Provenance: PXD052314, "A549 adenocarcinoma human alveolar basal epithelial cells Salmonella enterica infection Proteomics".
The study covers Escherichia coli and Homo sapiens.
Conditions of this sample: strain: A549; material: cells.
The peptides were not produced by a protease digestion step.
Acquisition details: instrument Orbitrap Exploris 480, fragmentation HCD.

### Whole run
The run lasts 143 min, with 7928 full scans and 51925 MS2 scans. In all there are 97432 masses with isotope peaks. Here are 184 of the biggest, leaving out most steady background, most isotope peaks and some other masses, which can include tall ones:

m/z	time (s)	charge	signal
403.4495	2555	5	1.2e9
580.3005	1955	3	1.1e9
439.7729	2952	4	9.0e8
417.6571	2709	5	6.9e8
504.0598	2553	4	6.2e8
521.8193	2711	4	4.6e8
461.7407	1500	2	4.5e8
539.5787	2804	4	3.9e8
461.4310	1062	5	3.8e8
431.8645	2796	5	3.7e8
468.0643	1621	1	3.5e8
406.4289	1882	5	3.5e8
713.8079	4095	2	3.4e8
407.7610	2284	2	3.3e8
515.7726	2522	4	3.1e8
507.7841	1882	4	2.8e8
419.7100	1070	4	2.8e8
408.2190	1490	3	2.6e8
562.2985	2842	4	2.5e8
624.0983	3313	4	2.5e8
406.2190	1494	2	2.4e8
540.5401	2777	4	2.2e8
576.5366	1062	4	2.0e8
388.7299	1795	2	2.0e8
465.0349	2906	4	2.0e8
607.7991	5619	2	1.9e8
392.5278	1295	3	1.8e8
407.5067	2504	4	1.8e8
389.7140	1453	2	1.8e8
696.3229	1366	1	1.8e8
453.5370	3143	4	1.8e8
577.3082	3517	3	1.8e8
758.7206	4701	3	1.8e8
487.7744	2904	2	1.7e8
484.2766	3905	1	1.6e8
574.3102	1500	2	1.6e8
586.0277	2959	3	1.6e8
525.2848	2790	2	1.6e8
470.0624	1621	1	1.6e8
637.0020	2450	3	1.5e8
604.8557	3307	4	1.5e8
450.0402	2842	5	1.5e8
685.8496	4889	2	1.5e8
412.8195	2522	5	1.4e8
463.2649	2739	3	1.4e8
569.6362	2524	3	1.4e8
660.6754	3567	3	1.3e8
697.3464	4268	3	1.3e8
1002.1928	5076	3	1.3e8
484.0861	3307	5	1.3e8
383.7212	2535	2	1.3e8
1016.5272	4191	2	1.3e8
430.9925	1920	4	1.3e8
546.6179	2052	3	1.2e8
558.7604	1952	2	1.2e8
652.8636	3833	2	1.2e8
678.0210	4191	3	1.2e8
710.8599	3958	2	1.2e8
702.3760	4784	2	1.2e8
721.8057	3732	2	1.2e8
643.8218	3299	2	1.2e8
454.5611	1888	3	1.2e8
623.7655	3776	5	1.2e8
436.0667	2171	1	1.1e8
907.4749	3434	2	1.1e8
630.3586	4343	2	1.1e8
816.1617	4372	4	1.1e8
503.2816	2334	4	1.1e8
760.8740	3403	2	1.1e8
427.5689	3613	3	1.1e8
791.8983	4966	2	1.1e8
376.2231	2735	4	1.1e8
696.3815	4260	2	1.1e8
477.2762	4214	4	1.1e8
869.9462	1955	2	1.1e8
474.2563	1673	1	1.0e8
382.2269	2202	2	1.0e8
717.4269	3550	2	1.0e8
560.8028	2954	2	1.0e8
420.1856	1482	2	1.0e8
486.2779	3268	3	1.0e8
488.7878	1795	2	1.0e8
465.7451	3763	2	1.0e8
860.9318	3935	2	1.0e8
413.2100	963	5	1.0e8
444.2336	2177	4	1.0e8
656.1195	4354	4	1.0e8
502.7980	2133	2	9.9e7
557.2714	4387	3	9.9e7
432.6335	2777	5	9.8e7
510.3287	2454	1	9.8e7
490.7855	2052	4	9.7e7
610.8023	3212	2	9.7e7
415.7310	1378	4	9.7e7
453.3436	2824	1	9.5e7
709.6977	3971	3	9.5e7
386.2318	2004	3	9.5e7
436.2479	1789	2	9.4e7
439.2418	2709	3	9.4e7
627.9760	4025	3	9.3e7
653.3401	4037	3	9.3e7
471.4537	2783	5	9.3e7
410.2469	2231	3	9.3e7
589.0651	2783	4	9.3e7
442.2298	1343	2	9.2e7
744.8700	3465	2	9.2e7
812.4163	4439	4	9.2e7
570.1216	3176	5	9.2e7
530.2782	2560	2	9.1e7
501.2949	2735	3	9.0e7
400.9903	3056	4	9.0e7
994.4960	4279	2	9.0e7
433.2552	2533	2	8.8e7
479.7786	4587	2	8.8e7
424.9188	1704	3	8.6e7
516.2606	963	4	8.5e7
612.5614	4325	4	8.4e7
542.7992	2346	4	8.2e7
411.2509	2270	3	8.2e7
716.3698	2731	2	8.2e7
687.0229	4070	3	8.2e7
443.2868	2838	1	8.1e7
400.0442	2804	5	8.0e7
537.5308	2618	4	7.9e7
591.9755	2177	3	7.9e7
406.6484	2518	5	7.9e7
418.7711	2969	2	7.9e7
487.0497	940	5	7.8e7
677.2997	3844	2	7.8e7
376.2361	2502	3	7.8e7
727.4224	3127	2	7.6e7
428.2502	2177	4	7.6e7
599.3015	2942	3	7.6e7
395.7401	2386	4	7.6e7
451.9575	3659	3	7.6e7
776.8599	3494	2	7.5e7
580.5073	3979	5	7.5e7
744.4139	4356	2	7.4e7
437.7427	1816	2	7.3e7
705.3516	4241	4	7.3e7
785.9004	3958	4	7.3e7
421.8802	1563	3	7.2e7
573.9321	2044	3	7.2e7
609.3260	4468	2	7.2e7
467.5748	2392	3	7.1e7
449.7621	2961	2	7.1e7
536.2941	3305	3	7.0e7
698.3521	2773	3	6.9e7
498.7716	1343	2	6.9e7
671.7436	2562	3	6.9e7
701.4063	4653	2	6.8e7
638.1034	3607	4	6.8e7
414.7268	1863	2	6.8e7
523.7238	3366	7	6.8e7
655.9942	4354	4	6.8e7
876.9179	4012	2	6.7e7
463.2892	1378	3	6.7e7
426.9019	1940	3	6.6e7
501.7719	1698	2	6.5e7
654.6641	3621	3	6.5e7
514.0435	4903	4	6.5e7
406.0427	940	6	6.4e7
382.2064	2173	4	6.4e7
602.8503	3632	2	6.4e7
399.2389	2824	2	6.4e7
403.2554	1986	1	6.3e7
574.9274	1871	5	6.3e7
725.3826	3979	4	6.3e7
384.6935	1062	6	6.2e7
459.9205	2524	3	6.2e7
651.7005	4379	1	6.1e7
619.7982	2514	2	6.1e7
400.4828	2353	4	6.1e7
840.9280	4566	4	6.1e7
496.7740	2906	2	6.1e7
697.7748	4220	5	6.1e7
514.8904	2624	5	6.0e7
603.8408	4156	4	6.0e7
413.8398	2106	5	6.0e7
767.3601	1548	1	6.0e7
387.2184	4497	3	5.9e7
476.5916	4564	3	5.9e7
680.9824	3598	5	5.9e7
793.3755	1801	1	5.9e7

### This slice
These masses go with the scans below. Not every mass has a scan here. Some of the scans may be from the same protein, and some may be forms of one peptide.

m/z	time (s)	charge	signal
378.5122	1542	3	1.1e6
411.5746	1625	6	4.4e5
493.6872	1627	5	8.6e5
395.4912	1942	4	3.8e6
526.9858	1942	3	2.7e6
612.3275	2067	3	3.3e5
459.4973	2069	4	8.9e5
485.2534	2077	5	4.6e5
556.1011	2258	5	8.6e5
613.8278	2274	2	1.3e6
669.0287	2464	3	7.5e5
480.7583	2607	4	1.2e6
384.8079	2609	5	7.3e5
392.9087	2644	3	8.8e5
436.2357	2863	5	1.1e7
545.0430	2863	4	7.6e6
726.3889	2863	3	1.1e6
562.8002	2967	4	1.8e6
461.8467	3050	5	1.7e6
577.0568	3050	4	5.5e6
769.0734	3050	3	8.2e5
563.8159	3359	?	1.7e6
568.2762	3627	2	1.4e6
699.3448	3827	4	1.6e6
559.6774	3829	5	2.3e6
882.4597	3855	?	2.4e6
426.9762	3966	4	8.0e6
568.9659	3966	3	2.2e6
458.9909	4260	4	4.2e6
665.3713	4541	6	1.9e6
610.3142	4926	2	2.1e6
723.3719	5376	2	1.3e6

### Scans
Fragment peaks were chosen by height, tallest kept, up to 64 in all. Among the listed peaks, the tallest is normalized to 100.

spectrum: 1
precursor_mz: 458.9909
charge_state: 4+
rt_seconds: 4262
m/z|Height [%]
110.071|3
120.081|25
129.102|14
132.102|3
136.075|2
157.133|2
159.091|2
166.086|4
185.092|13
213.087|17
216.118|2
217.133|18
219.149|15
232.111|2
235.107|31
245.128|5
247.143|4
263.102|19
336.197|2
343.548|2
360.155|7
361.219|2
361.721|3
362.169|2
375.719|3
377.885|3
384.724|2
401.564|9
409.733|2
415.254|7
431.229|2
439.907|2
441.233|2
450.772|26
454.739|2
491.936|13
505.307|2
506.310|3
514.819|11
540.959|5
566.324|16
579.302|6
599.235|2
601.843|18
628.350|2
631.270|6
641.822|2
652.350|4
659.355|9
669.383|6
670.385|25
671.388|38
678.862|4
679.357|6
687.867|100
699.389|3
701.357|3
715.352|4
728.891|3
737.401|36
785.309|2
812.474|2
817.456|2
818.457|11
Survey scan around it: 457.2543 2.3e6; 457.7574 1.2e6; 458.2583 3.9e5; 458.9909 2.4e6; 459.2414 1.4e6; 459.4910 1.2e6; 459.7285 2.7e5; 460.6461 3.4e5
Proposed sequence: PDFVGDACKAIASRVRGA
Assignment confidence: almost certain
Peak assignments: 415.254 (y8++) | 450.772 (y9++) | 514.819 (y10++) | 343.548 (y10+++) | 566.324 (y11++) | 377.885 (y11+++) | 601.843 (y12++) | 401.564 (y12+++) | 659.355 (y13++) | 439.907 (y13+++) | 687.867 (y14++) | 737.401 (y15++) | 491.936 (y15+++) | 540.959 (y16+++) | 579.302 (y17+++) | 213.087 (b2) | 360.155 (b3) | 631.270 (b6) | 628.350 (y6-NH3) | 699.389 (y7-NH3) | 812.474 (y8-NH3) | 506.310 (y10-NH3++) | 678.862 (y14-H2O++) | 679.357 (y14-NH3++) | 728.891 (y15-NH3++) | 185.092 (a2) | 454.739 (precursor-NH3++++) | 219.149 (int FV-CO) | 232.111 (int CK) | 235.107 (int DF-CO) | 247.143 (int FV) | 263.102 (int DF) | 362.169 (int DFV) | 120.081 (imm(F))

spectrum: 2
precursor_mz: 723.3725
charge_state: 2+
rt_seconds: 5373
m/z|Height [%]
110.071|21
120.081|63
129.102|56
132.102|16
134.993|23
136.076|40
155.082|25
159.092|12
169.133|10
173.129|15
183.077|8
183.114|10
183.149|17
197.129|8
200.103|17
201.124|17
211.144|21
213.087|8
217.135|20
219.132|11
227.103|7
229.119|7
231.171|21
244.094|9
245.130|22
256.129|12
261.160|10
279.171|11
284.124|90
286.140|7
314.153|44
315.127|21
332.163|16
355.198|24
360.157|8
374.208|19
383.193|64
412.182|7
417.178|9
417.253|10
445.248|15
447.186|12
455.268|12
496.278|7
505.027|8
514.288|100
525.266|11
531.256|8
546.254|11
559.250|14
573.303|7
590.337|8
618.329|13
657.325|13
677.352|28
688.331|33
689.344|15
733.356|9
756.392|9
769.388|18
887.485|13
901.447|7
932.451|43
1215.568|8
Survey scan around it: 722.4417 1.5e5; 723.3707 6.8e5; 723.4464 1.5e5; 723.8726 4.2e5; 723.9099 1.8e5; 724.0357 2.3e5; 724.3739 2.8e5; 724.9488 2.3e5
Proposed sequence: AQDPFPLYPGEVL
Assignment confidence: almost certain
Peak assignments: 132.102 (y1) | 231.171 (y2) | 514.288 (y5) | 677.352 (y6) | 887.485 (y8) | 200.103 (b2) | 315.127 (b3) | 412.182 (b4) | 559.250 (b5) | 769.388 (b7) | 932.451 (b8) | 1215.568 (b11) | 496.278 (y5-H2O) | 183.077 (b2-NH3) | 531.256 (a5) | 284.124 (int PGE) | 286.140 (int GEV) | 360.157 (int DPF) | 374.208 (int PLY) | 383.193 (int PGEV) | 447.186 (int YPGE) | 455.268 (int PFPL) | 618.329 (int PFPLY) | 657.325 (int PLYPGE) | 120.081 (imm(F)) | 136.076 (imm(Y))

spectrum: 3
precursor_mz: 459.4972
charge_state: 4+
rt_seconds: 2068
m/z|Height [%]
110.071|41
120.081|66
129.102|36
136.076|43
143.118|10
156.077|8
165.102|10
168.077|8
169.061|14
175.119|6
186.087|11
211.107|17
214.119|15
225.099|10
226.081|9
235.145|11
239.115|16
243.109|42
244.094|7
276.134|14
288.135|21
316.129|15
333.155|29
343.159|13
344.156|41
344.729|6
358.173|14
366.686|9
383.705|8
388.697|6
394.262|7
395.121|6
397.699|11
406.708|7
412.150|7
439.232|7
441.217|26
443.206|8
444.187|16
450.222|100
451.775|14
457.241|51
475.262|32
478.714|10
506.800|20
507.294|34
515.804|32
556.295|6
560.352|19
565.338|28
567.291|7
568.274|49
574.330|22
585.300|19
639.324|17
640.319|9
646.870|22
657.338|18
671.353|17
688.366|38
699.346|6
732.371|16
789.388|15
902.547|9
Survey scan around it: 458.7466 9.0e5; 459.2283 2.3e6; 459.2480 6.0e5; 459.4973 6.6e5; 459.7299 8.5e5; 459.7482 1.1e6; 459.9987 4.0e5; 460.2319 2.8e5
Proposed sequence: ENEGIYVQDVKTGKVR
Assignment confidence: almost certain
Peak assignments: 175.119 (y1) | 560.352 (y5) | 344.729 (y6++) | 394.262 (y7++) | 902.547 (y8) | 451.775 (y8++) | 515.804 (y9++) | 565.338 (y10++) | 646.870 (y11++) | 244.094 (b2) | 506.800 (y9-H2O++) | 507.294 (y9-NH3++) | 226.081 (b2-H2O) | 412.150 (b4-H2O) | 343.159 (int VQD) | 136.076 (imm(Y))

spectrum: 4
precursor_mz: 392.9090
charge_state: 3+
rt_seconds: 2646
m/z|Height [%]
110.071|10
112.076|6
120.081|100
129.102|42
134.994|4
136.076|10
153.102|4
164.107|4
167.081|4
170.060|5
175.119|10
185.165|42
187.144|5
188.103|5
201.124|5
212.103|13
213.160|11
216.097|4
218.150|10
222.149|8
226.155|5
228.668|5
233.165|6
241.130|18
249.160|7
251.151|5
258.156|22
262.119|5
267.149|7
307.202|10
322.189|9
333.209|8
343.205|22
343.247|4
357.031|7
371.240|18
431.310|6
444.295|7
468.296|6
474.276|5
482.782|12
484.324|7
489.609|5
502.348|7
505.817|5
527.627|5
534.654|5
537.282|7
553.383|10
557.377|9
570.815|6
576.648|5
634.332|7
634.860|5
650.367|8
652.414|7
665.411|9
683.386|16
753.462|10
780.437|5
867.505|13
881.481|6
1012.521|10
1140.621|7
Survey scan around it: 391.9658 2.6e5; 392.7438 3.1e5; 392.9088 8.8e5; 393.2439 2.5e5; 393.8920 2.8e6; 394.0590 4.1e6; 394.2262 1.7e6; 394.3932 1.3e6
Proposed sequence: VLPNTALHLKA
Assignment confidence: almost certain
Peak assignments: 218.150 (y2) | 468.296 (y4) | 652.414 (y6) | 753.462 (y7) | 867.505 (y8) | 482.782 (y9++) | 322.189 (y9+++) | 213.160 (b2) | 201.124 (y2-NH3) | 185.165 (a2) | 110.071 (imm(H))
Looks chimeric with: TRILFFNTPKKMTDYAKKR, 6+, precursor 393.89. Ions: 175.119 (y1) | 258.156 (b2) | 371.240 (b3) | 431.310 (y3) | 484.324 (b4) | 502.348 (y4) | 665.411 (y5) | 780.437 (y6) | 881.481 (y7) | 1012.521 (y8) | 1140.621 (y9)

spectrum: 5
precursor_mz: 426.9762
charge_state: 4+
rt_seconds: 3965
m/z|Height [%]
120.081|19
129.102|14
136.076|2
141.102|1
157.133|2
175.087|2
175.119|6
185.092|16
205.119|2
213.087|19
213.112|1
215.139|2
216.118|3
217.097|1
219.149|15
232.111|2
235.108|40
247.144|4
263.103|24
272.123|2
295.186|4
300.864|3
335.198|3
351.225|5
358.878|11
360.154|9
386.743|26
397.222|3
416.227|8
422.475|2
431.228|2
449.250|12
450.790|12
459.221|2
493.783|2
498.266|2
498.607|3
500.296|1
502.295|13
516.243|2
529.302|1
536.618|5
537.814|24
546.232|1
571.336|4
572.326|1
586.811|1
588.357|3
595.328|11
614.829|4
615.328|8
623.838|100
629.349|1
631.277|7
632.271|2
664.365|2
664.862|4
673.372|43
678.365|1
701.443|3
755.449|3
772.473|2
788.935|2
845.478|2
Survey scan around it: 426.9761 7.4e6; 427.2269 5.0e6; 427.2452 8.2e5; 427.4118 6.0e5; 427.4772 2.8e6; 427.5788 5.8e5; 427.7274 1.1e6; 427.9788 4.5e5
Relative to scan 1, the neutral mass is about 128.06 Da lighter. The peaks in common include that scan's b2, b3 and b6. Moved by the same mass, divided by the ion's charge: scan 1's y8++ to 351.225 (y6++ here), y9++ to 386.743 (y7++ here), y10++ to 450.790 (y8++ here), y10+++ to 300.864 (y8+++ here), y11++ to 502.295 (y9++ here).
Proposed sequence: PDFVGDACKAIASRVR
Assignment confidence: almost certain
Peak assignments: 175.119 (y1) | 588.357 (y5) | 701.443 (y6) | 351.225 (y6++) | 772.473 (y7) | 386.743 (y7++) | 450.790 (y8++) | 300.864 (y8+++) | 502.295 (y9++) | 335.198 (y9+++) | 537.814 (y10++) | 358.878 (y10+++) | 595.328 (y11++) | 397.222 (y11+++) | 623.838 (y12++) | 416.227 (y12+++) | 673.372 (y13++) | 449.250 (y13+++) | 536.618 (y15+++) | 213.087 (b2) | 360.154 (b3) | 459.221 (b4) | 516.243 (b5) | 631.277 (b6) | 500.296 (y4-NH3) | 571.336 (y5-NH3) | 755.449 (y7-NH3) | 493.783 (y9-NH3++) | 529.302 (y10-NH3++) | 586.811 (y11-NH3++) | 614.829 (y12-H2O++) | 615.328 (y12-NH3++) | 664.365 (y13-H2O++) | 664.862 (y13-NH3++) | 185.092 (a2) | 431.228 (a4) | 422.475 (precursor-H2O++++) | 219.149 (int FV-CO) | 232.111 (int CK) | 235.108 (int DF-CO) | 247.144 (int FV) | 263.103 (int DF) | 272.123 (int VGD) | 120.081 (imm(F))

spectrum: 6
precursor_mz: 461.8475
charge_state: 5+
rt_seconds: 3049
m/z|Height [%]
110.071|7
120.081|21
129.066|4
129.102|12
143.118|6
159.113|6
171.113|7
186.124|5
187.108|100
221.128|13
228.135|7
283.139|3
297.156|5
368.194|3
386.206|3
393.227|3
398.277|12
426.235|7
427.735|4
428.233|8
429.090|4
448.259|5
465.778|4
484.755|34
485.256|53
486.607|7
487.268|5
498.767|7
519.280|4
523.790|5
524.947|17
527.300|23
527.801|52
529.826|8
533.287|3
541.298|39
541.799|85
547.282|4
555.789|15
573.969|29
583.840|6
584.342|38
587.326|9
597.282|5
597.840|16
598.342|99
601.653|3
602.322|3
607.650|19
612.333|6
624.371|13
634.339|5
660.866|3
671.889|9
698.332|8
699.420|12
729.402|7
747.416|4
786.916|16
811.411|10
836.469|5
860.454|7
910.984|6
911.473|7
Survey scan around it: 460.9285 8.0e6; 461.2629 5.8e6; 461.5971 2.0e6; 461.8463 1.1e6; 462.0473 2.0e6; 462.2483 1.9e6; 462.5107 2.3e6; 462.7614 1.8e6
Proposed sequence: GAVASVTFDDFHKNSARIIRT
Assignment confidence: almost certain
Peak assignments: 465.778 (y8++) | 529.826 (y9++) | 671.889 (y11++) | 448.259 (y11+++) | 729.402 (y12++) | 486.607 (y12+++) | 786.916 (y13++) | 524.947 (y13+++) | 860.454 (y14++) | 573.969 (y14+++) | 910.984 (y15++) | 607.650 (y15+++) | 129.066 (b2) | 228.135 (b3) | 386.206 (b5) | 186.124 (y3-H2O++) | 368.194 (b5-H2O) | 110.071 (imm(H)) | 120.081 (imm(F))
Looks chimeric with: GKVIPELNGKLTGM(ox)AFR, 4+, precursor 462.51. Ions: 393.227 (y3) | 398.277 (b4) | 597.282 (y5) | 624.371 (b6) | 698.332 (y6) | 811.411 (y7)

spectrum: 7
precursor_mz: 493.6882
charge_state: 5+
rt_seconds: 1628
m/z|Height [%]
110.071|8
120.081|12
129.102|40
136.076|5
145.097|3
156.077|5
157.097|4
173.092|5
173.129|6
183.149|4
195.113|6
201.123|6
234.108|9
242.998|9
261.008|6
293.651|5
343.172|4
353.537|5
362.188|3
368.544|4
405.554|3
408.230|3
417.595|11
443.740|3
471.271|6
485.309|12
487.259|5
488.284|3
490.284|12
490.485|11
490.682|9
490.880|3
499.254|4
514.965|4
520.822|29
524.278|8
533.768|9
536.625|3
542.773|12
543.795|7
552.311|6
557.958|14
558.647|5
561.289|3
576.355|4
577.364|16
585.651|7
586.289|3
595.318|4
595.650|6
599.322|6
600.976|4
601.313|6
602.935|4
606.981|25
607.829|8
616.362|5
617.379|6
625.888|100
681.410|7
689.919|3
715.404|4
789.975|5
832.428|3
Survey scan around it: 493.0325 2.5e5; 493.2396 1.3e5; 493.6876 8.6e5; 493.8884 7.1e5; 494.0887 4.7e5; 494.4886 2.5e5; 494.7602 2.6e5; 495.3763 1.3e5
Proposed sequence: RGEKDTAKSLQPLAPRNKTRVV
Assignment confidence: highly likely
Peak assignments: 520.822 (y9++) | 577.364 (y10++) | 625.888 (y11++) | 417.595 (y11+++) | 689.919 (y12++) | 789.975 (y14++) | 343.172 (b3) | 471.271 (b4) | 586.289 (b5) | 293.651 (b5++) | 443.740 (b8++) | 487.259 (b9++) | 543.795 (b10++) | 607.829 (b11++) | 405.554 (b11+++) | 617.379 (y11-NH3++) | 681.410 (y12-NH3++) | 599.322 (b11-NH3++) | 490.284 (precursor-NH3^5) | 145.097 (int TA-CO) | 173.092 (int TA) | 173.129 (int SL-CO) | 201.123 (int SL) | 490.485 (precursor-NH3^5 iso1) | 490.682 (precursor-NH3^5 iso2) | 490.880 (precursor-NH3^5 iso3)

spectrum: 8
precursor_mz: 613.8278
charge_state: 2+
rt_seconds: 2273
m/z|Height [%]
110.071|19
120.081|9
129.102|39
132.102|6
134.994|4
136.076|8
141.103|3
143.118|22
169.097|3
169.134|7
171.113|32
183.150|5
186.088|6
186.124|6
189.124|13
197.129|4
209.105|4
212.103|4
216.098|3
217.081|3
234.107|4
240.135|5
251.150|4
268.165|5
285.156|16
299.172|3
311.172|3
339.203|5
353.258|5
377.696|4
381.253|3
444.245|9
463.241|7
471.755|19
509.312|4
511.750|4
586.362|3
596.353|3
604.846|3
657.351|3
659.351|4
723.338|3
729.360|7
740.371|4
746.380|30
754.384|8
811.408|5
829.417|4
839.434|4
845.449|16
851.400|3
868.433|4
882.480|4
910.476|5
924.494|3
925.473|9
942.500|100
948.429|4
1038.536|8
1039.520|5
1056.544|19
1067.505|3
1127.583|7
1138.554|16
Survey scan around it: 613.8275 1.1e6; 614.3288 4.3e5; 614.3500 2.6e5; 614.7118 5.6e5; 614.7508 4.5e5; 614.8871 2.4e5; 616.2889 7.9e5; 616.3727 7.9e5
Proposed sequence: VANPVSRDAQGL
Assignment confidence: almost certain
Peak assignments: 132.102 (y1) | 189.124 (y2) | 659.351 (y6) | 746.380 (y7) | 845.449 (y8) | 942.500 (y9) | 471.755 (y9++) | 1056.544 (y10) | 1127.583 (y11) | 171.113 (b2) | 285.156 (b3) | 839.434 (b8) | 910.476 (b9) | 1038.536 (b10) | 299.172 (y3-H2O) | 729.360 (y7-NH3) | 924.494 (y9-H2O) | 925.473 (y9-NH3) | 463.241 (y9-NH3++) | 1039.520 (y10-NH3) | 143.118 (a2) | 882.480 (a9) | 169.134 (int PV-CO) | 186.088 (int AN) | 197.129 (int PV) | 212.103 (int NP) | 311.172 (int NPV)

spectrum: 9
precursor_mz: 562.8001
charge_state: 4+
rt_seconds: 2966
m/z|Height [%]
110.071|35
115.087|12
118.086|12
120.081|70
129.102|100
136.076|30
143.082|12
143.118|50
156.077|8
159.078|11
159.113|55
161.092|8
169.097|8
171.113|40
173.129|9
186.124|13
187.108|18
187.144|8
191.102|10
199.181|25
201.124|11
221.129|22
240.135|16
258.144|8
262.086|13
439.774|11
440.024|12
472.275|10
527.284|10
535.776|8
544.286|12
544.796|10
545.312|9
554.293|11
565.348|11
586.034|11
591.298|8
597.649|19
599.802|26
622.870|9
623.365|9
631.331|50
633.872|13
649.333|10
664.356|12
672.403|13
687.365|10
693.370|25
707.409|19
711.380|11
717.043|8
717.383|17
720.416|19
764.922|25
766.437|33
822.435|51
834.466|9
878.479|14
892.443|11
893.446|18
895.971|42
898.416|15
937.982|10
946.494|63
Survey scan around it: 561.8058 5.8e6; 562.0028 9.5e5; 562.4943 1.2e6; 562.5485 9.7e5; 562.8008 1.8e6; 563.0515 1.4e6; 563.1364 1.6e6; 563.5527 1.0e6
Proposed sequence: VASVTFDDFHKNSARIIRTA
Assignment confidence: almost certain
Peak assignments: 191.102 (y2) | 565.348 (y10++) | 633.872 (y11++) | 707.409 (y12++) | 764.922 (y13++) | 822.435 (y14++) | 895.971 (y15++) | 597.649 (y15+++) | 946.494 (y16++) | 631.331 (y16+++) | 664.356 (y17+++) | 693.370 (y18+++) | 717.043 (y19+++) | 171.113 (b2) | 258.144 (b3) | 937.982 (y16-NH3++) | 240.135 (b3-H2O) | 143.118 (a2) | 159.078 (int AS) | 159.113 (int SV-CO) | 169.097 (int SV-H2O) | 173.129 (int VT-CO) | 187.108 (int SV) | 201.124 (int VT) | 110.071 (imm(H)) | 120.081 (imm(F)) | 717.383 (y19+++ iso1)

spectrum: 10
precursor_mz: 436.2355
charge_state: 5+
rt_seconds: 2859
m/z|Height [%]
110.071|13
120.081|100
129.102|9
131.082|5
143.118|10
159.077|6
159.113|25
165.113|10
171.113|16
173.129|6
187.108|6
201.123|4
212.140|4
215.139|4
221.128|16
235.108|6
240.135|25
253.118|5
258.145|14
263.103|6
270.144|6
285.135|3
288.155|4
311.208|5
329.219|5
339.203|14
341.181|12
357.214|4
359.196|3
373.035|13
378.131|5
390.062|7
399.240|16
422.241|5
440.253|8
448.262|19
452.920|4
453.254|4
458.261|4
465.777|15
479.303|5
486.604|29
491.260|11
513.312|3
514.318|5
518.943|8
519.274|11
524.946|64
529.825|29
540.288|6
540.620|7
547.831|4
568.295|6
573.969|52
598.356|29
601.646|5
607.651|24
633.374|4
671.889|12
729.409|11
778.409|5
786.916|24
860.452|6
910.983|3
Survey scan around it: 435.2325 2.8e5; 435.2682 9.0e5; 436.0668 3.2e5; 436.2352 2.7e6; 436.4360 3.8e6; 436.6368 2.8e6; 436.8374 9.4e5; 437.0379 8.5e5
Against scan 9, the neutral mass is about 71.03 Da lighter. The peaks in common include scan 9's b2 and b3. Shifted by that mass, divided by the ion's charge: scan 9's y10++ to 529.825 (y9++ here), y11++ to 598.356 (y10++ here), y12++ to 671.889 (y11++ here), y13++ to 729.409 (y12++ here), y14++ to 786.916 (y13++ here).
Proposed sequence: VASVTFDDFHKNSARIIRT
Assignment confidence: almost certain
Peak assignments: 465.777 (y8++) | 529.825 (y9++) | 598.356 (y10++) | 399.240 (y10+++) | 671.889 (y11++) | 448.262 (y11+++) | 729.409 (y12++) | 486.604 (y12+++) | 786.916 (y13++) | 524.946 (y13+++) | 860.452 (y14++) | 573.969 (y14+++) | 910.983 (y15++) | 607.651 (y15+++) | 171.113 (b2) | 258.145 (b3) | 357.214 (b4) | 458.261 (b5) | 778.409 (y13-NH3++) | 240.135 (b3-H2O) | 339.203 (b4-H2O) | 440.253 (b5-H2O) | 143.118 (a2) | 329.219 (a4) | 131.082 (int AS-CO) | 159.077 (int AS) | 159.113 (int SV-CO) | 173.129 (int VT-CO) | 187.108 (int SV) | 201.123 (int VT) | 235.108 (int FD-CO) | 263.103 (int FD) | 270.144 (int SVT-H2O) | 285.135 (int FH) | 288.155 (int SVT) | 378.131 (int FDD) | 110.071 (imm(H)) | 120.081 (imm(F))

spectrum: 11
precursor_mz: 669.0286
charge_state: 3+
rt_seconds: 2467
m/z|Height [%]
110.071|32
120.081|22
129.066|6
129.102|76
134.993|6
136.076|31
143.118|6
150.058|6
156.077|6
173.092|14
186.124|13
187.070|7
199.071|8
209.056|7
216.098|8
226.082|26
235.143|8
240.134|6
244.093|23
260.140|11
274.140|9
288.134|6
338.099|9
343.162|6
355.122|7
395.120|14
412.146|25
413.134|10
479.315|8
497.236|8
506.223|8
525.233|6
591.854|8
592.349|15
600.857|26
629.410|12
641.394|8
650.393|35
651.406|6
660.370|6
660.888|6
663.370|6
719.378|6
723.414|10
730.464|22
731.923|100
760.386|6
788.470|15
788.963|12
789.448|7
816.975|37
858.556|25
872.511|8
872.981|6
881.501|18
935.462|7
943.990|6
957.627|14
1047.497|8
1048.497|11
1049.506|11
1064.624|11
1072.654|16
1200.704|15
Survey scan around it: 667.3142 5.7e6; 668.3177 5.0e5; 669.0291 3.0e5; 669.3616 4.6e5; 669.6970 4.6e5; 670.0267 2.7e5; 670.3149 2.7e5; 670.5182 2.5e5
Compared with scan 3, this peptide measures about 170.10 Da heavier. Shared peaks include that scan's b2. Moved by the same mass, divided by the ion's charge: that scan's y5 to 730.464 (y7 here), y7++ to 479.315 (y9++ here), y8 to 1072.654 (y10 here), y9++ to 600.857 (y11++ here), y10++ to 650.393 (y12++ here).
Proposed sequence: ENEGIYVQDVKTGKVRAV
Assignment confidence: almost certain
Peak assignments: 629.410 (y6) | 730.464 (y7) | 858.556 (y8) | 957.627 (y9) | 479.315 (y9++) | 1072.654 (y10) | 1200.704 (y11) | 600.857 (y11++) | 650.393 (y12++) | 731.923 (y13++) | 788.470 (y14++) | 816.975 (y15++) | 881.501 (y16++) | 244.093 (b2) | 591.854 (y11-H2O++) | 592.349 (y11-NH3++) | 641.394 (y12-H2O++) | 723.414 (y13-NH3++) | 872.981 (y16-NH3++) | 226.082 (b2-H2O) | 355.122 (b3-H2O) | 412.146 (b4-H2O) | 413.134 (b4-NH3) | 525.233 (b5-H2O) | 216.098 (a2) | 186.124 (int GK) | 343.162 (int VQD) | 506.223 (int YVQD) | 136.076 (imm(Y))

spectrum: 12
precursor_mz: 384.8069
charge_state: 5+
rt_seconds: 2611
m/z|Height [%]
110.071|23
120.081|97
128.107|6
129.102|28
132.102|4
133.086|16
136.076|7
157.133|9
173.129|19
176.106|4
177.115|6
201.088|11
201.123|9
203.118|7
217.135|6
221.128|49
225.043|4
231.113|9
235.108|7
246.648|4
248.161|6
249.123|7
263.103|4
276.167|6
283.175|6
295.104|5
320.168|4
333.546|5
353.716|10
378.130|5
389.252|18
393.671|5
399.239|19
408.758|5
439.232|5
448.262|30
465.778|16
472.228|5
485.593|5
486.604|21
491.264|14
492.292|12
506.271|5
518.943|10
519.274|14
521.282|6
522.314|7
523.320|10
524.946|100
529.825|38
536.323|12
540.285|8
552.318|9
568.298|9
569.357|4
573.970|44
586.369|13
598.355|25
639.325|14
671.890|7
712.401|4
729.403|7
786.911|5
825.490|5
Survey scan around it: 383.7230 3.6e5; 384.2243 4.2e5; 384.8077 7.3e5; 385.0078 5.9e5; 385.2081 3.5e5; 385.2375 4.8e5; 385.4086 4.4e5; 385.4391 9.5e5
Against scan 10, the neutral mass is about 257.14 Da lighter. The peaks in common include that scan's y10+++, y11++, y11+++, y12++, y12+++, y13++, y13+++ and y14+++. Shifted by that mass: scan 10's b5 to 201.123 (b2 here).
Proposed sequence: VTFDDFHKNSARIIRT
Assignment confidence: almost certain
Peak assignments: 276.167 (y2) | 389.252 (y3) | 408.758 (y7++) | 465.778 (y8++) | 529.825 (y9++) | 598.355 (y10++) | 399.239 (y10+++) | 671.890 (y11++) | 448.262 (y11+++) | 729.403 (y12++) | 486.604 (y12+++) | 786.911 (y13++) | 524.946 (y13+++) | 573.970 (y14+++) | 201.123 (b2) | 173.129 (a2) | 221.128 (int TF-CO) | 231.113 (int TF-H2O) | 235.108 (int FD-CO) | 249.123 (int TF) | 263.103 (int FD) | 378.130 (int FDD) | 110.071 (imm(H)) | 120.081 (imm(F))

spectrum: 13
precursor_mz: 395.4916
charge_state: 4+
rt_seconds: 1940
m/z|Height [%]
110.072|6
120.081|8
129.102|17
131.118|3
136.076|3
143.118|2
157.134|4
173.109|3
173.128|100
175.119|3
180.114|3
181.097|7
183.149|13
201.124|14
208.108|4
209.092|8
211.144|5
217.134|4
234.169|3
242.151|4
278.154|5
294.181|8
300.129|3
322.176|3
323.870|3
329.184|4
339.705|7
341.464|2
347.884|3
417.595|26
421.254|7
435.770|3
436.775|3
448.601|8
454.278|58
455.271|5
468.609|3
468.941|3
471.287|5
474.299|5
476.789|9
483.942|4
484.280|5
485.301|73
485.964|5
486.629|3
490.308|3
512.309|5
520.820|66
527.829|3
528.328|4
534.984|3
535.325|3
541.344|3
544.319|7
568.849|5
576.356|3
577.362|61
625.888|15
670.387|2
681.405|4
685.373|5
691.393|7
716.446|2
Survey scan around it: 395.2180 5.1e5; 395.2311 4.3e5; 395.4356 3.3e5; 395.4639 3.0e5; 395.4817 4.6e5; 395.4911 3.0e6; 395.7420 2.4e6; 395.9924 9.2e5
Relative to scan 7, the neutral mass is about 885.47 Da lighter. The peaks in common include that scan's y9++, y10++, y11++ and y11+++.
Proposed sequence: SLQPLAPRNKTRVV
Assignment confidence: almost certain
Peak assignments: 474.299 (y4) | 716.446 (y6) | 436.775 (y7++) | 485.301 (y8++) | 323.870 (y8+++) | 520.820 (y9++) | 577.362 (y10++) | 625.888 (y11++) | 417.595 (y11+++) | 201.124 (b2) | 329.184 (b3) | 476.789 (y8-NH3++) | 512.309 (y9-NH3++) | 568.849 (y10-NH3++) | 681.405 (y12-NH3++) | 544.319 (b10-H2O++) | 173.128 (a2) | 183.149 (int PL-CO) | 211.144 (int PL) | 242.151 (int LQ)

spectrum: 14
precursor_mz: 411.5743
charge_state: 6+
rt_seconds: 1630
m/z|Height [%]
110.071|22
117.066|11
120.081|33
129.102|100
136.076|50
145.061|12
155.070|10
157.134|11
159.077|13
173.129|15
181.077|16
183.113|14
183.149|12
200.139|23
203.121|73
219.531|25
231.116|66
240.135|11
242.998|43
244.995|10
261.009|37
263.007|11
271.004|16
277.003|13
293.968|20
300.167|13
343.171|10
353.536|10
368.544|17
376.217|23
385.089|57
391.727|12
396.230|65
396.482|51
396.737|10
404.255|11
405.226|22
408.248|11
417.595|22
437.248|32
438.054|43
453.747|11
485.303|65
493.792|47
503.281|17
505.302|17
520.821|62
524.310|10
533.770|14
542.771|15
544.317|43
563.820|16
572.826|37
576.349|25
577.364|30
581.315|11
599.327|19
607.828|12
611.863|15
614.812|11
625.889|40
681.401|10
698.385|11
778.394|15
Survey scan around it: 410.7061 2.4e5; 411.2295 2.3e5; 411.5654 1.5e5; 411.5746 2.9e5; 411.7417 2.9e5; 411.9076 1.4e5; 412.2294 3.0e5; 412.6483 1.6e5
Same neutral mass as scan 7, in a different charge state and at about the same time. The peaks in common include scan 7's b3, b11++, y9++, y10++, y11++ and y11+++.
Proposed sequence: RGEKDTAKSLQPLAPRNKTRVV
Assignment confidence: about even
Peak assignments: 485.303 (y8++) | 520.821 (y9++) | 577.364 (y10++) | 625.889 (y11++) | 417.595 (y11+++) | 343.171 (b3) | 607.828 (b11++) | 681.401 (y12-NH3++)

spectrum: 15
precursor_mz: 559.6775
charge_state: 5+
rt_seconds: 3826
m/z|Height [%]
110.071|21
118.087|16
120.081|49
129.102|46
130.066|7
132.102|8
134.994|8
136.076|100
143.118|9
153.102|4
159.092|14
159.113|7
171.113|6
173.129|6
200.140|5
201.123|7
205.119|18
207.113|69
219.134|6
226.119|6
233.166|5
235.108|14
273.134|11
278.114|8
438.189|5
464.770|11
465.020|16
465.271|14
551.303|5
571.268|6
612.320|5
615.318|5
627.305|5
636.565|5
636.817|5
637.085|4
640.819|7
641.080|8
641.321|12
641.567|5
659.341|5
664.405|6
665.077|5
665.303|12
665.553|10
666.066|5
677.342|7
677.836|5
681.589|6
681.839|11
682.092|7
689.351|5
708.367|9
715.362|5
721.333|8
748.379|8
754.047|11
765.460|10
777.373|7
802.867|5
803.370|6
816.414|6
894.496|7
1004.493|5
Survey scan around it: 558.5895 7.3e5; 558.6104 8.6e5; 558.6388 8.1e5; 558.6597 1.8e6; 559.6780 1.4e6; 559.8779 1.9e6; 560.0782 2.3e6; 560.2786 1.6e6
Proposed sequence: AYNWHFEVNDRKDPQETAKLFSV
Assignment confidence: highly likely
Peak assignments: 118.087 (y1) | 205.119 (y2) | 465.271 (y4) | 664.405 (y6) | 765.460 (y7) | 894.496 (y8) | 659.341 (y17+++) | 708.367 (y18+++) | 754.047 (y19+++) | 235.108 (b2) | 777.373 (b19+++) | 551.303 (y10-H2O++) | 207.113 (a2) | 200.140 (int AK) | 226.119 (int PQ) | 278.114 (int YN) | 438.189 (int NWH) | 110.071 (imm(H)) | 120.081 (imm(F)) | 136.076 (imm(Y)) | 159.092 (imm(W))

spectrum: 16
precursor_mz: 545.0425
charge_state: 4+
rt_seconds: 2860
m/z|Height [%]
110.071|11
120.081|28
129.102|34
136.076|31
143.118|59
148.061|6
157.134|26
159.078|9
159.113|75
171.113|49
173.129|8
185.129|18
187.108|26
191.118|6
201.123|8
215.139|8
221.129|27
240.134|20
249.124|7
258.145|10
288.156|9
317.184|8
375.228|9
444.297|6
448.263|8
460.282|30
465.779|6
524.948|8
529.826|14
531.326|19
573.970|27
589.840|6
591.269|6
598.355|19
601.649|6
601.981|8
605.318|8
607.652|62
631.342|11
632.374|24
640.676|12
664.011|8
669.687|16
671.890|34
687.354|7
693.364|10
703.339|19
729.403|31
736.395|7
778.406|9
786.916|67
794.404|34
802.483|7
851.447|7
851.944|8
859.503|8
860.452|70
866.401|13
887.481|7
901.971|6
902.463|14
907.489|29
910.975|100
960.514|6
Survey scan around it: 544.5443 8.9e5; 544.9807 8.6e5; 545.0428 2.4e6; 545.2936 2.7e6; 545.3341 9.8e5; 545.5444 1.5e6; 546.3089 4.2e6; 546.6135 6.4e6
Same neutral mass as scan 10, in a different charge state and at about the same time. Shared peaks include that scan's y11+++, y12++, y13++, y13+++, y14++, y14+++, y15++ and y15+++.
Proposed sequence: VASVTFDDFHKNSARIIRT
Assignment confidence: almost certain
Peak assignments: 465.779 (y8++) | 529.826 (y9++) | 598.355 (y10++) | 671.890 (y11++) | 448.263 (y11+++) | 729.403 (y12++) | 786.916 (y13++) | 524.948 (y13+++) | 860.452 (y14++) | 573.970 (y14+++) | 910.975 (y15++) | 607.652 (y15+++) | 960.514 (y16++) | 640.676 (y16+++) | 669.687 (y17+++) | 693.364 (y18+++) | 171.113 (b2) | 258.145 (b3) | 589.840 (y10-NH3++) | 778.406 (y13-NH3++) | 851.447 (y14-H2O++) | 851.944 (y14-NH3++) | 901.971 (y15-H2O++) | 902.463 (y15-NH3++) | 240.134 (b3-H2O) | 143.118 (a2) | 159.078 (int AS) | 159.113 (int SV-CO) | 173.129 (int VT-CO) | 187.108 (int SV) | 201.123 (int VT) | 221.129 (int TF-CO) | 249.124 (int TF) | 288.156 (int SVT) | 110.071 (imm(H)) | 120.081 (imm(F))
Looks chimeric with: AFKAINQGGLTSVAVR, 3+, precursor 544.65. Ions: 444.297 (y4) | 531.326 (b5) | 632.374 (y6) | 802.483 (y8) | 859.503 (y9) | 887.481 (b9)

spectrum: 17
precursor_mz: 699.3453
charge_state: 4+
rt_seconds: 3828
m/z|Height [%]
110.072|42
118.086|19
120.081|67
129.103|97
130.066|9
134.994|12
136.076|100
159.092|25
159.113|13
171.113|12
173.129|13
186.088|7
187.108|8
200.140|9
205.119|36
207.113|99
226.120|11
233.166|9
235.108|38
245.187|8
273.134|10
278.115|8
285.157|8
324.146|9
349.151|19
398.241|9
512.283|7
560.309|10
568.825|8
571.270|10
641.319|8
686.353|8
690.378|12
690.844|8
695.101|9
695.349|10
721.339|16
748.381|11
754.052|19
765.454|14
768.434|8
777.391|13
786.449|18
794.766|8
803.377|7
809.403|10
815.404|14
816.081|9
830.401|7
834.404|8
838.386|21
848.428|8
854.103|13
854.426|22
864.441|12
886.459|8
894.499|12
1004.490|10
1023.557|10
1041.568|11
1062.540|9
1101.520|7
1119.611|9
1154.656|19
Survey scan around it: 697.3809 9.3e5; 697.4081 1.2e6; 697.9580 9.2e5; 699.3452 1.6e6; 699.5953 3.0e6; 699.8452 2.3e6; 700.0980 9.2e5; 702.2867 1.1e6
The same neutral mass as scan 15, at another charge and at about the same time. Shared peaks include scan 15's b2, y1, y2, y7, y8 and y19+++.
Proposed sequence: AYNWHFEVNDRKDPQETAKLFSV
Assignment confidence: highly likely
Peak assignments: 118.086 (y1) | 205.119 (y2) | 765.454 (y7) | 894.499 (y8) | 1119.611 (y10) | 560.309 (y10++) | 754.052 (y19+++) | 816.081 (y20+++) | 854.103 (y21+++) | 235.108 (b2) | 349.151 (b3) | 838.386 (b13++) | 1101.520 (b18++) | 187.108 (y2-H2O) | 207.113 (a2) | 200.140 (int AK) | 226.120 (int PQ) | 278.115 (int YN) | 324.146 (int WH) | 110.072 (imm(H)) | 120.081 (imm(F)) | 136.076 (imm(Y)) | 159.092 (imm(W))

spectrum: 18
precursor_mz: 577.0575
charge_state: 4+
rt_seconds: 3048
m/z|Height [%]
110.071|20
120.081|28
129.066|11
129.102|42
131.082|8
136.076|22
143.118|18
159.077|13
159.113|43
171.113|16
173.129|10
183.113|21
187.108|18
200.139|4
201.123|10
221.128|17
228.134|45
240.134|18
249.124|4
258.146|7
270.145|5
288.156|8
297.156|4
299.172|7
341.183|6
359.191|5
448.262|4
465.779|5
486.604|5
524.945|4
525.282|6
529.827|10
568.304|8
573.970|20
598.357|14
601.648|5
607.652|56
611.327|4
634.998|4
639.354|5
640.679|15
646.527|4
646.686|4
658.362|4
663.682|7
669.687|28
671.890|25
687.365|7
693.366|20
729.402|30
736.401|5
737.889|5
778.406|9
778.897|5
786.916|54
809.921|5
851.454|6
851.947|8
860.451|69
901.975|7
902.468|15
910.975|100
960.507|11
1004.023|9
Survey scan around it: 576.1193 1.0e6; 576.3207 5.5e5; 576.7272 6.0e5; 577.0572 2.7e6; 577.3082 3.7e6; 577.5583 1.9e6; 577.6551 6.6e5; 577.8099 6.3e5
The same neutral mass as scan 6, at another charge and at about the same time. Shared peaks include that scan's y12++, y12+++, y13++, y13+++, y14++, y14+++, y15++ and y15+++.
Proposed sequence: GAVASVTFDDFHKNSARIIRT
Assignment confidence: almost certain
Peak assignments: 465.779 (y8++) | 529.827 (y9++) | 598.357 (y10++) | 671.890 (y11++) | 448.262 (y11+++) | 729.402 (y12++) | 486.604 (y12+++) | 786.916 (y13++) | 524.945 (y13+++) | 860.451 (y14++) | 573.970 (y14+++) | 910.975 (y15++) | 607.652 (y15+++) | 960.507 (y16++) | 640.679 (y16+++) | 1004.023 (y17++) | 669.687 (y17+++) | 693.366 (y18+++) | 129.066 (b2) | 228.134 (b3) | 299.172 (b4) | 778.406 (y13-NH3++) | 851.454 (y14-H2O++) | 901.975 (y15-H2O++) | 902.468 (y15-NH3++) | 568.304 (b7-H2O) | 200.139 (a3) | 131.082 (int AS-CO) | 143.118 (int AV-CO) | 159.077 (int AS) | 159.113 (int SV-CO) | 171.113 (int AV) | 173.129 (int VT-CO) | 183.113 (int VT-H2O) | 187.108 (int SV) | 201.123 (int VT) | 221.128 (int TF-CO) | 240.134 (int VAS-H2O) | 249.124 (int TF) | 258.146 (int VAS) | 270.145 (int SVT-H2O) | 288.156 (int SVT) | 359.191 (int ASVT) | 110.071 (imm(H)) | 120.081 (imm(F)) | 525.282 (y13+++ iso1)

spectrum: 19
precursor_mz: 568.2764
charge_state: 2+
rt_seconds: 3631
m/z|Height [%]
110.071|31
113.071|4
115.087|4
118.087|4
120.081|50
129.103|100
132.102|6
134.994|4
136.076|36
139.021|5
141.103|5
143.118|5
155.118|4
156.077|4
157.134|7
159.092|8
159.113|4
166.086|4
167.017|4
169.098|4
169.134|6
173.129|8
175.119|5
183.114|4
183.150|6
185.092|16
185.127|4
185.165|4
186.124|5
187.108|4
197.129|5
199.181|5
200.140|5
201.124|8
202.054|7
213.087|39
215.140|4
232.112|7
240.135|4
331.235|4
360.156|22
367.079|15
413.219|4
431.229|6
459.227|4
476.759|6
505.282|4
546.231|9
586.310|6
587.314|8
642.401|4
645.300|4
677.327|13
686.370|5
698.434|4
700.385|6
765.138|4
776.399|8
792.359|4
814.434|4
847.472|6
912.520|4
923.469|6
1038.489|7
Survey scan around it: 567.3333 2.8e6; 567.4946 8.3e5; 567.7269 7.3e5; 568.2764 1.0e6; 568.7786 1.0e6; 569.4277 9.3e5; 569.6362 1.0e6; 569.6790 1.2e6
Compared with scan 5, this peptide measures about 569.34 Da lighter. The peaks in common include scan 5's b2, b3 and b4. Shifted by that mass: that scan's y6 to 132.102 (y1 here).
Proposed sequence: PDFVGDACKAI
Assignment confidence: almost certain
Peak assignments: 132.102 (y1) | 331.235 (y3) | 505.282 (y5) | 677.327 (y7) | 776.399 (y8) | 923.469 (y9) | 1038.489 (y10) | 213.087 (b2) | 360.156 (b3) | 459.227 (b4) | 185.127 (y2-H2O) | 185.092 (a2) | 431.229 (a4) | 120.081 (imm(F))

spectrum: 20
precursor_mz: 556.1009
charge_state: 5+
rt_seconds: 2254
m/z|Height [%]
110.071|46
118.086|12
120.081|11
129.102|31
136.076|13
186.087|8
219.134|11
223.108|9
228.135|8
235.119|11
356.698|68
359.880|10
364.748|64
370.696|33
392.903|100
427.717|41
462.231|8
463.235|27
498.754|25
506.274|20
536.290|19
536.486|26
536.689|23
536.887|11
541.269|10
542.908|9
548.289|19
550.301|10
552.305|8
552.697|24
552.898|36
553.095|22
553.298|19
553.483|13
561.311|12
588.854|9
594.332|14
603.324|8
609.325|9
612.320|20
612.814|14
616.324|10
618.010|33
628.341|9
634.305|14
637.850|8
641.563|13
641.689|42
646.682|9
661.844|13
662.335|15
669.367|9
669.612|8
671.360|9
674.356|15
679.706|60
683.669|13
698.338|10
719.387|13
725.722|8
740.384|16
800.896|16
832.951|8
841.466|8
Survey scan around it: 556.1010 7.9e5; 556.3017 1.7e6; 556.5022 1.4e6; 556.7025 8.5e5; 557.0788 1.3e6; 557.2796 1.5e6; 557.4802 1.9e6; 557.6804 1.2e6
Proposed sequence: SYRVPHNAAVQVYDYREKRARVV
Assignment confidence: almost certain
Peak assignments: 118.086 (y1) | 364.748 (y6++) | 588.854 (y9++) | 392.903 (y9+++) | 841.466 (y13++) | 561.311 (y13+++) | 594.332 (y14+++) | 618.010 (y15+++) | 641.689 (y16+++) | 679.706 (y17+++) | 506.274 (b4) | 603.324 (b5) | 740.384 (b6) | 370.696 (b6++) | 427.717 (b7++) | 463.235 (b8++) | 498.754 (b9++) | 548.289 (b10++) | 612.320 (b11++) | 800.896 (b14++) | 683.669 (b17+++) | 637.850 (y10-NH3++) | 719.387 (y11-NH3++) | 832.951 (y13-NH3++) | 223.108 (a2) | 552.697 (precursor-NH3^5) | 186.087 (int NA) | 228.135 (int VQ) | 235.119 (int PH) | 110.071 (imm(H)) | 136.076 (imm(Y)) | 552.898 (precursor-NH3^5 iso1) | 553.095 (precursor-NH3^5 iso2) | 553.298 (precursor-NH3^5 iso3)

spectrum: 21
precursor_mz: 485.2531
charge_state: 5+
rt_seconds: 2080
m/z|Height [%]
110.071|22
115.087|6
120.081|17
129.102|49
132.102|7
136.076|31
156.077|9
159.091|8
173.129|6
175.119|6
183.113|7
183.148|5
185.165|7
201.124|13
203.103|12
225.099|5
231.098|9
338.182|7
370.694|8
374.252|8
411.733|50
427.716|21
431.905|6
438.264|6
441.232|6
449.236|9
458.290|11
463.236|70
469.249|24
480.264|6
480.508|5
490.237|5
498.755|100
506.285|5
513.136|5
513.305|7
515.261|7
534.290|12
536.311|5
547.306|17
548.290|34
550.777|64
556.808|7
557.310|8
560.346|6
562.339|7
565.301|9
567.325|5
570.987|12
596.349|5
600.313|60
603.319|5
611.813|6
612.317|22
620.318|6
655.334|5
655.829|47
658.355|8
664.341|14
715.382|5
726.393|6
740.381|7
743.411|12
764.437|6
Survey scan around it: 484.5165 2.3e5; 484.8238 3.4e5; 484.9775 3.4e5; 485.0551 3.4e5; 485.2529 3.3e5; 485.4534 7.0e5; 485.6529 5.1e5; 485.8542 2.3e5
Compared with scan 20, this peptide measures about 354.24 Da lighter. Recurring here: that scan's b5, b6, b6++, b7++, b8++, b9++, b10++ and b11++. Moved by the same mass, divided by the ion's charge: scan 20's y9++ to 411.733 (y6++ here), y13++ to 664.341 (y10++ here).
Proposed sequence: SYRVPHNAAVQVYDYREKRA
Assignment confidence: almost certain
Peak assignments: 374.252 (y3) | 411.733 (y6++) | 469.249 (y7++) | 550.777 (y8++) | 600.313 (y9++) | 664.341 (y10++) | 603.319 (b5) | 740.381 (b6) | 370.694 (b6++) | 427.716 (b7++) | 463.236 (b8++) | 498.755 (b9++) | 548.290 (b10++) | 612.317 (b11++) | 655.334 (y10-H2O++) | 655.829 (y10-NH3++) | 490.237 (b9-NH3++) | 110.071 (imm(H)) | 136.076 (imm(Y))

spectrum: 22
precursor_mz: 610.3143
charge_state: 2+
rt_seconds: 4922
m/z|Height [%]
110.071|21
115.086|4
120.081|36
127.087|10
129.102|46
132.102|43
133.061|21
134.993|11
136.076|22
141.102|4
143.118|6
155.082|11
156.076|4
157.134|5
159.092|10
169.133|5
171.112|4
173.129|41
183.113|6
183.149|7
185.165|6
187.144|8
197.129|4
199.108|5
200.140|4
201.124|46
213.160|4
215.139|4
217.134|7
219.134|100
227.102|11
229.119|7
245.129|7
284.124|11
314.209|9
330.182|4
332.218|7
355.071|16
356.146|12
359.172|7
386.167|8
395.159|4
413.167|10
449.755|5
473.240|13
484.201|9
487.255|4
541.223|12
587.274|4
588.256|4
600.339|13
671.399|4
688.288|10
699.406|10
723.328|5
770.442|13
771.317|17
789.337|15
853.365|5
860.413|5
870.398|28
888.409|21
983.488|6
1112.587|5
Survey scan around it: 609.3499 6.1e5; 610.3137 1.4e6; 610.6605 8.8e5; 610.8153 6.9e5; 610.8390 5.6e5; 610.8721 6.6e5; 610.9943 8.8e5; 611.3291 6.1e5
Proposed sequence: GPEEQFTVLSL
Assignment confidence: almost certain
Peak assignments: 132.102 (y1) | 219.134 (y2) | 332.218 (y3) | 155.082 (b2) | 284.124 (b3) | 413.167 (b4) | 541.223 (b5) | 688.288 (b6) | 789.337 (b7) | 888.409 (b8) | 201.124 (y2-H2O) | 314.209 (y3-H2O) | 395.159 (b4-H2O) | 870.398 (b8-H2O) | 983.488 (b9-H2O) | 127.087 (a2) | 860.413 (a8) | 185.165 (int VL-CO) | 199.108 (int PE-CO) | 213.160 (int VL) | 227.102 (int PE) | 356.146 (int PEE) | 484.201 (int PEEQ) | 120.081 (imm(F))

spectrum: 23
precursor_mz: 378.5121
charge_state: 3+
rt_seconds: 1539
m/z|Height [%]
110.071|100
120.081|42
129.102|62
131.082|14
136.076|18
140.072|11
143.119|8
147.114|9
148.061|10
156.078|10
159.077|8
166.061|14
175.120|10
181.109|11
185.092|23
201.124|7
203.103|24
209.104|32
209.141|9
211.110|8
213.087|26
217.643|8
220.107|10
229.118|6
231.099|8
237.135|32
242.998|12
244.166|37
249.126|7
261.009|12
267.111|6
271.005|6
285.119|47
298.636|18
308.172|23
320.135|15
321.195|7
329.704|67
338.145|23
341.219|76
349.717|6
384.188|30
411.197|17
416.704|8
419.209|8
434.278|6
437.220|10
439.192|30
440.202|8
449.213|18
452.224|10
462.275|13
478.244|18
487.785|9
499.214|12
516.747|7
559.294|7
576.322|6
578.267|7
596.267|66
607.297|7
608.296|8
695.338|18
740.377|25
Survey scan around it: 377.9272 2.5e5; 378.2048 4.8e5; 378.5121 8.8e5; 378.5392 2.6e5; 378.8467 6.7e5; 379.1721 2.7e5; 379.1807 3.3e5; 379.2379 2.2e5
Proposed sequence: TEAHVPDVHE
Assignment confidence: almost certain
Peak assignments: 148.061 (y1) | 285.119 (y2) | 384.188 (y3) | 499.214 (y4) | 596.267 (y5) | 298.636 (y5++) | 695.338 (y6) | 416.704 (y7++) | 452.224 (y8++) | 516.747 (y9++) | 231.099 (b2) | 439.192 (b4) | 267.111 (y2-H2O) | 578.267 (y5-H2O) | 213.087 (b2-H2O) | 203.103 (a2) | 411.197 (a4) | 308.172 (int AHV) | 320.135 (int EAH-H2O) | 338.145 (int EAH) | 449.213 (int HVPD) | 110.071 (imm(H))

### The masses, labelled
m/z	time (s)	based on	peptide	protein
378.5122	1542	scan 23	TEAHVPDVHE	MVP
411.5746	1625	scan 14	RGEKDTAKSLQPLAPRNKTRVV (uncertain)	MVP, if the peptide is right
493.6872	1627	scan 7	RGEKDTAKSLQPLAPRNKTRVV	MVP
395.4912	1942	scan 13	SLQPLAPRNKTRVV	MVP
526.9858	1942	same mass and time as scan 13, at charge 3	SLQPLAPRNKTRVV	MVP
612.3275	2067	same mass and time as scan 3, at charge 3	ENEGIYVQDVKTGKVR	MVP
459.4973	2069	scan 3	ENEGIYVQDVKTGKVR	MVP
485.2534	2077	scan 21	SYRVPHNAAVQVYDYREKRA	MVP
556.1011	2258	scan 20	SYRVPHNAAVQVYDYREKRARVV	MVP
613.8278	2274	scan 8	VANPVSRDAQGL	MVP
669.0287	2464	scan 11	ENEGIYVQDVKTGKVRAV	MVP
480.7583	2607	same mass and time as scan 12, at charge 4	VTFDDFHKNSARIIRT	MVP
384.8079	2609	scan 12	VTFDDFHKNSARIIRT	MVP
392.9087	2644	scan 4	VLPNTALHLKA	MVP
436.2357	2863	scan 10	VASVTFDDFHKNSARIIRT	MVP
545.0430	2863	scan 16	VASVTFDDFHKNSARIIRT	MVP
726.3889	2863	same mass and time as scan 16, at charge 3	VASVTFDDFHKNSARIIRT	MVP
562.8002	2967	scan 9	VASVTFDDFHKNSARIIRTA	MVP
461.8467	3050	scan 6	GAVASVTFDDFHKNSARIIRT	MVP
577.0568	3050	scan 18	GAVASVTFDDFHKNSARIIRT	MVP
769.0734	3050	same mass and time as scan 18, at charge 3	GAVASVTFDDFHKNSARIIRT	MVP
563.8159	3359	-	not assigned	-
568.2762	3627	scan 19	PDFVGDACKAI	MVP
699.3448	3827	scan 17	AYNWHFEVNDRKDPQETAKLFSV	MVP
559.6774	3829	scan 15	AYNWHFEVNDRKDPQETAKLFSV	MVP
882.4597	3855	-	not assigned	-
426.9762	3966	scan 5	PDFVGDACKAIASRVR	MVP
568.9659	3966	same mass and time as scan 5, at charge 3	PDFVGDACKAIASRVR	MVP
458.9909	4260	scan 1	PDFVGDACKAIASRVRGA	MVP
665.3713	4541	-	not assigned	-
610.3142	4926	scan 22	GPEEQFTVLSL	MVP
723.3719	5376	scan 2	AQDPFPLYPGEVL	MVP

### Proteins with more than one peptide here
- Scans 1, 2, 3, 4, 5, 6, 7, 8, 9, 10, 11, 12, 13, 15, 16, 17, 18, 19, 20, 21, 22 and 23: 19 peptides of Major vault protein (MVP, Q14764). These scans cover residues 61-72, 93-105, 115-125, 256-265, 384-401, 437-481, 490-500 and 542-602 of its 893 residues. Scan 14 may belong here too.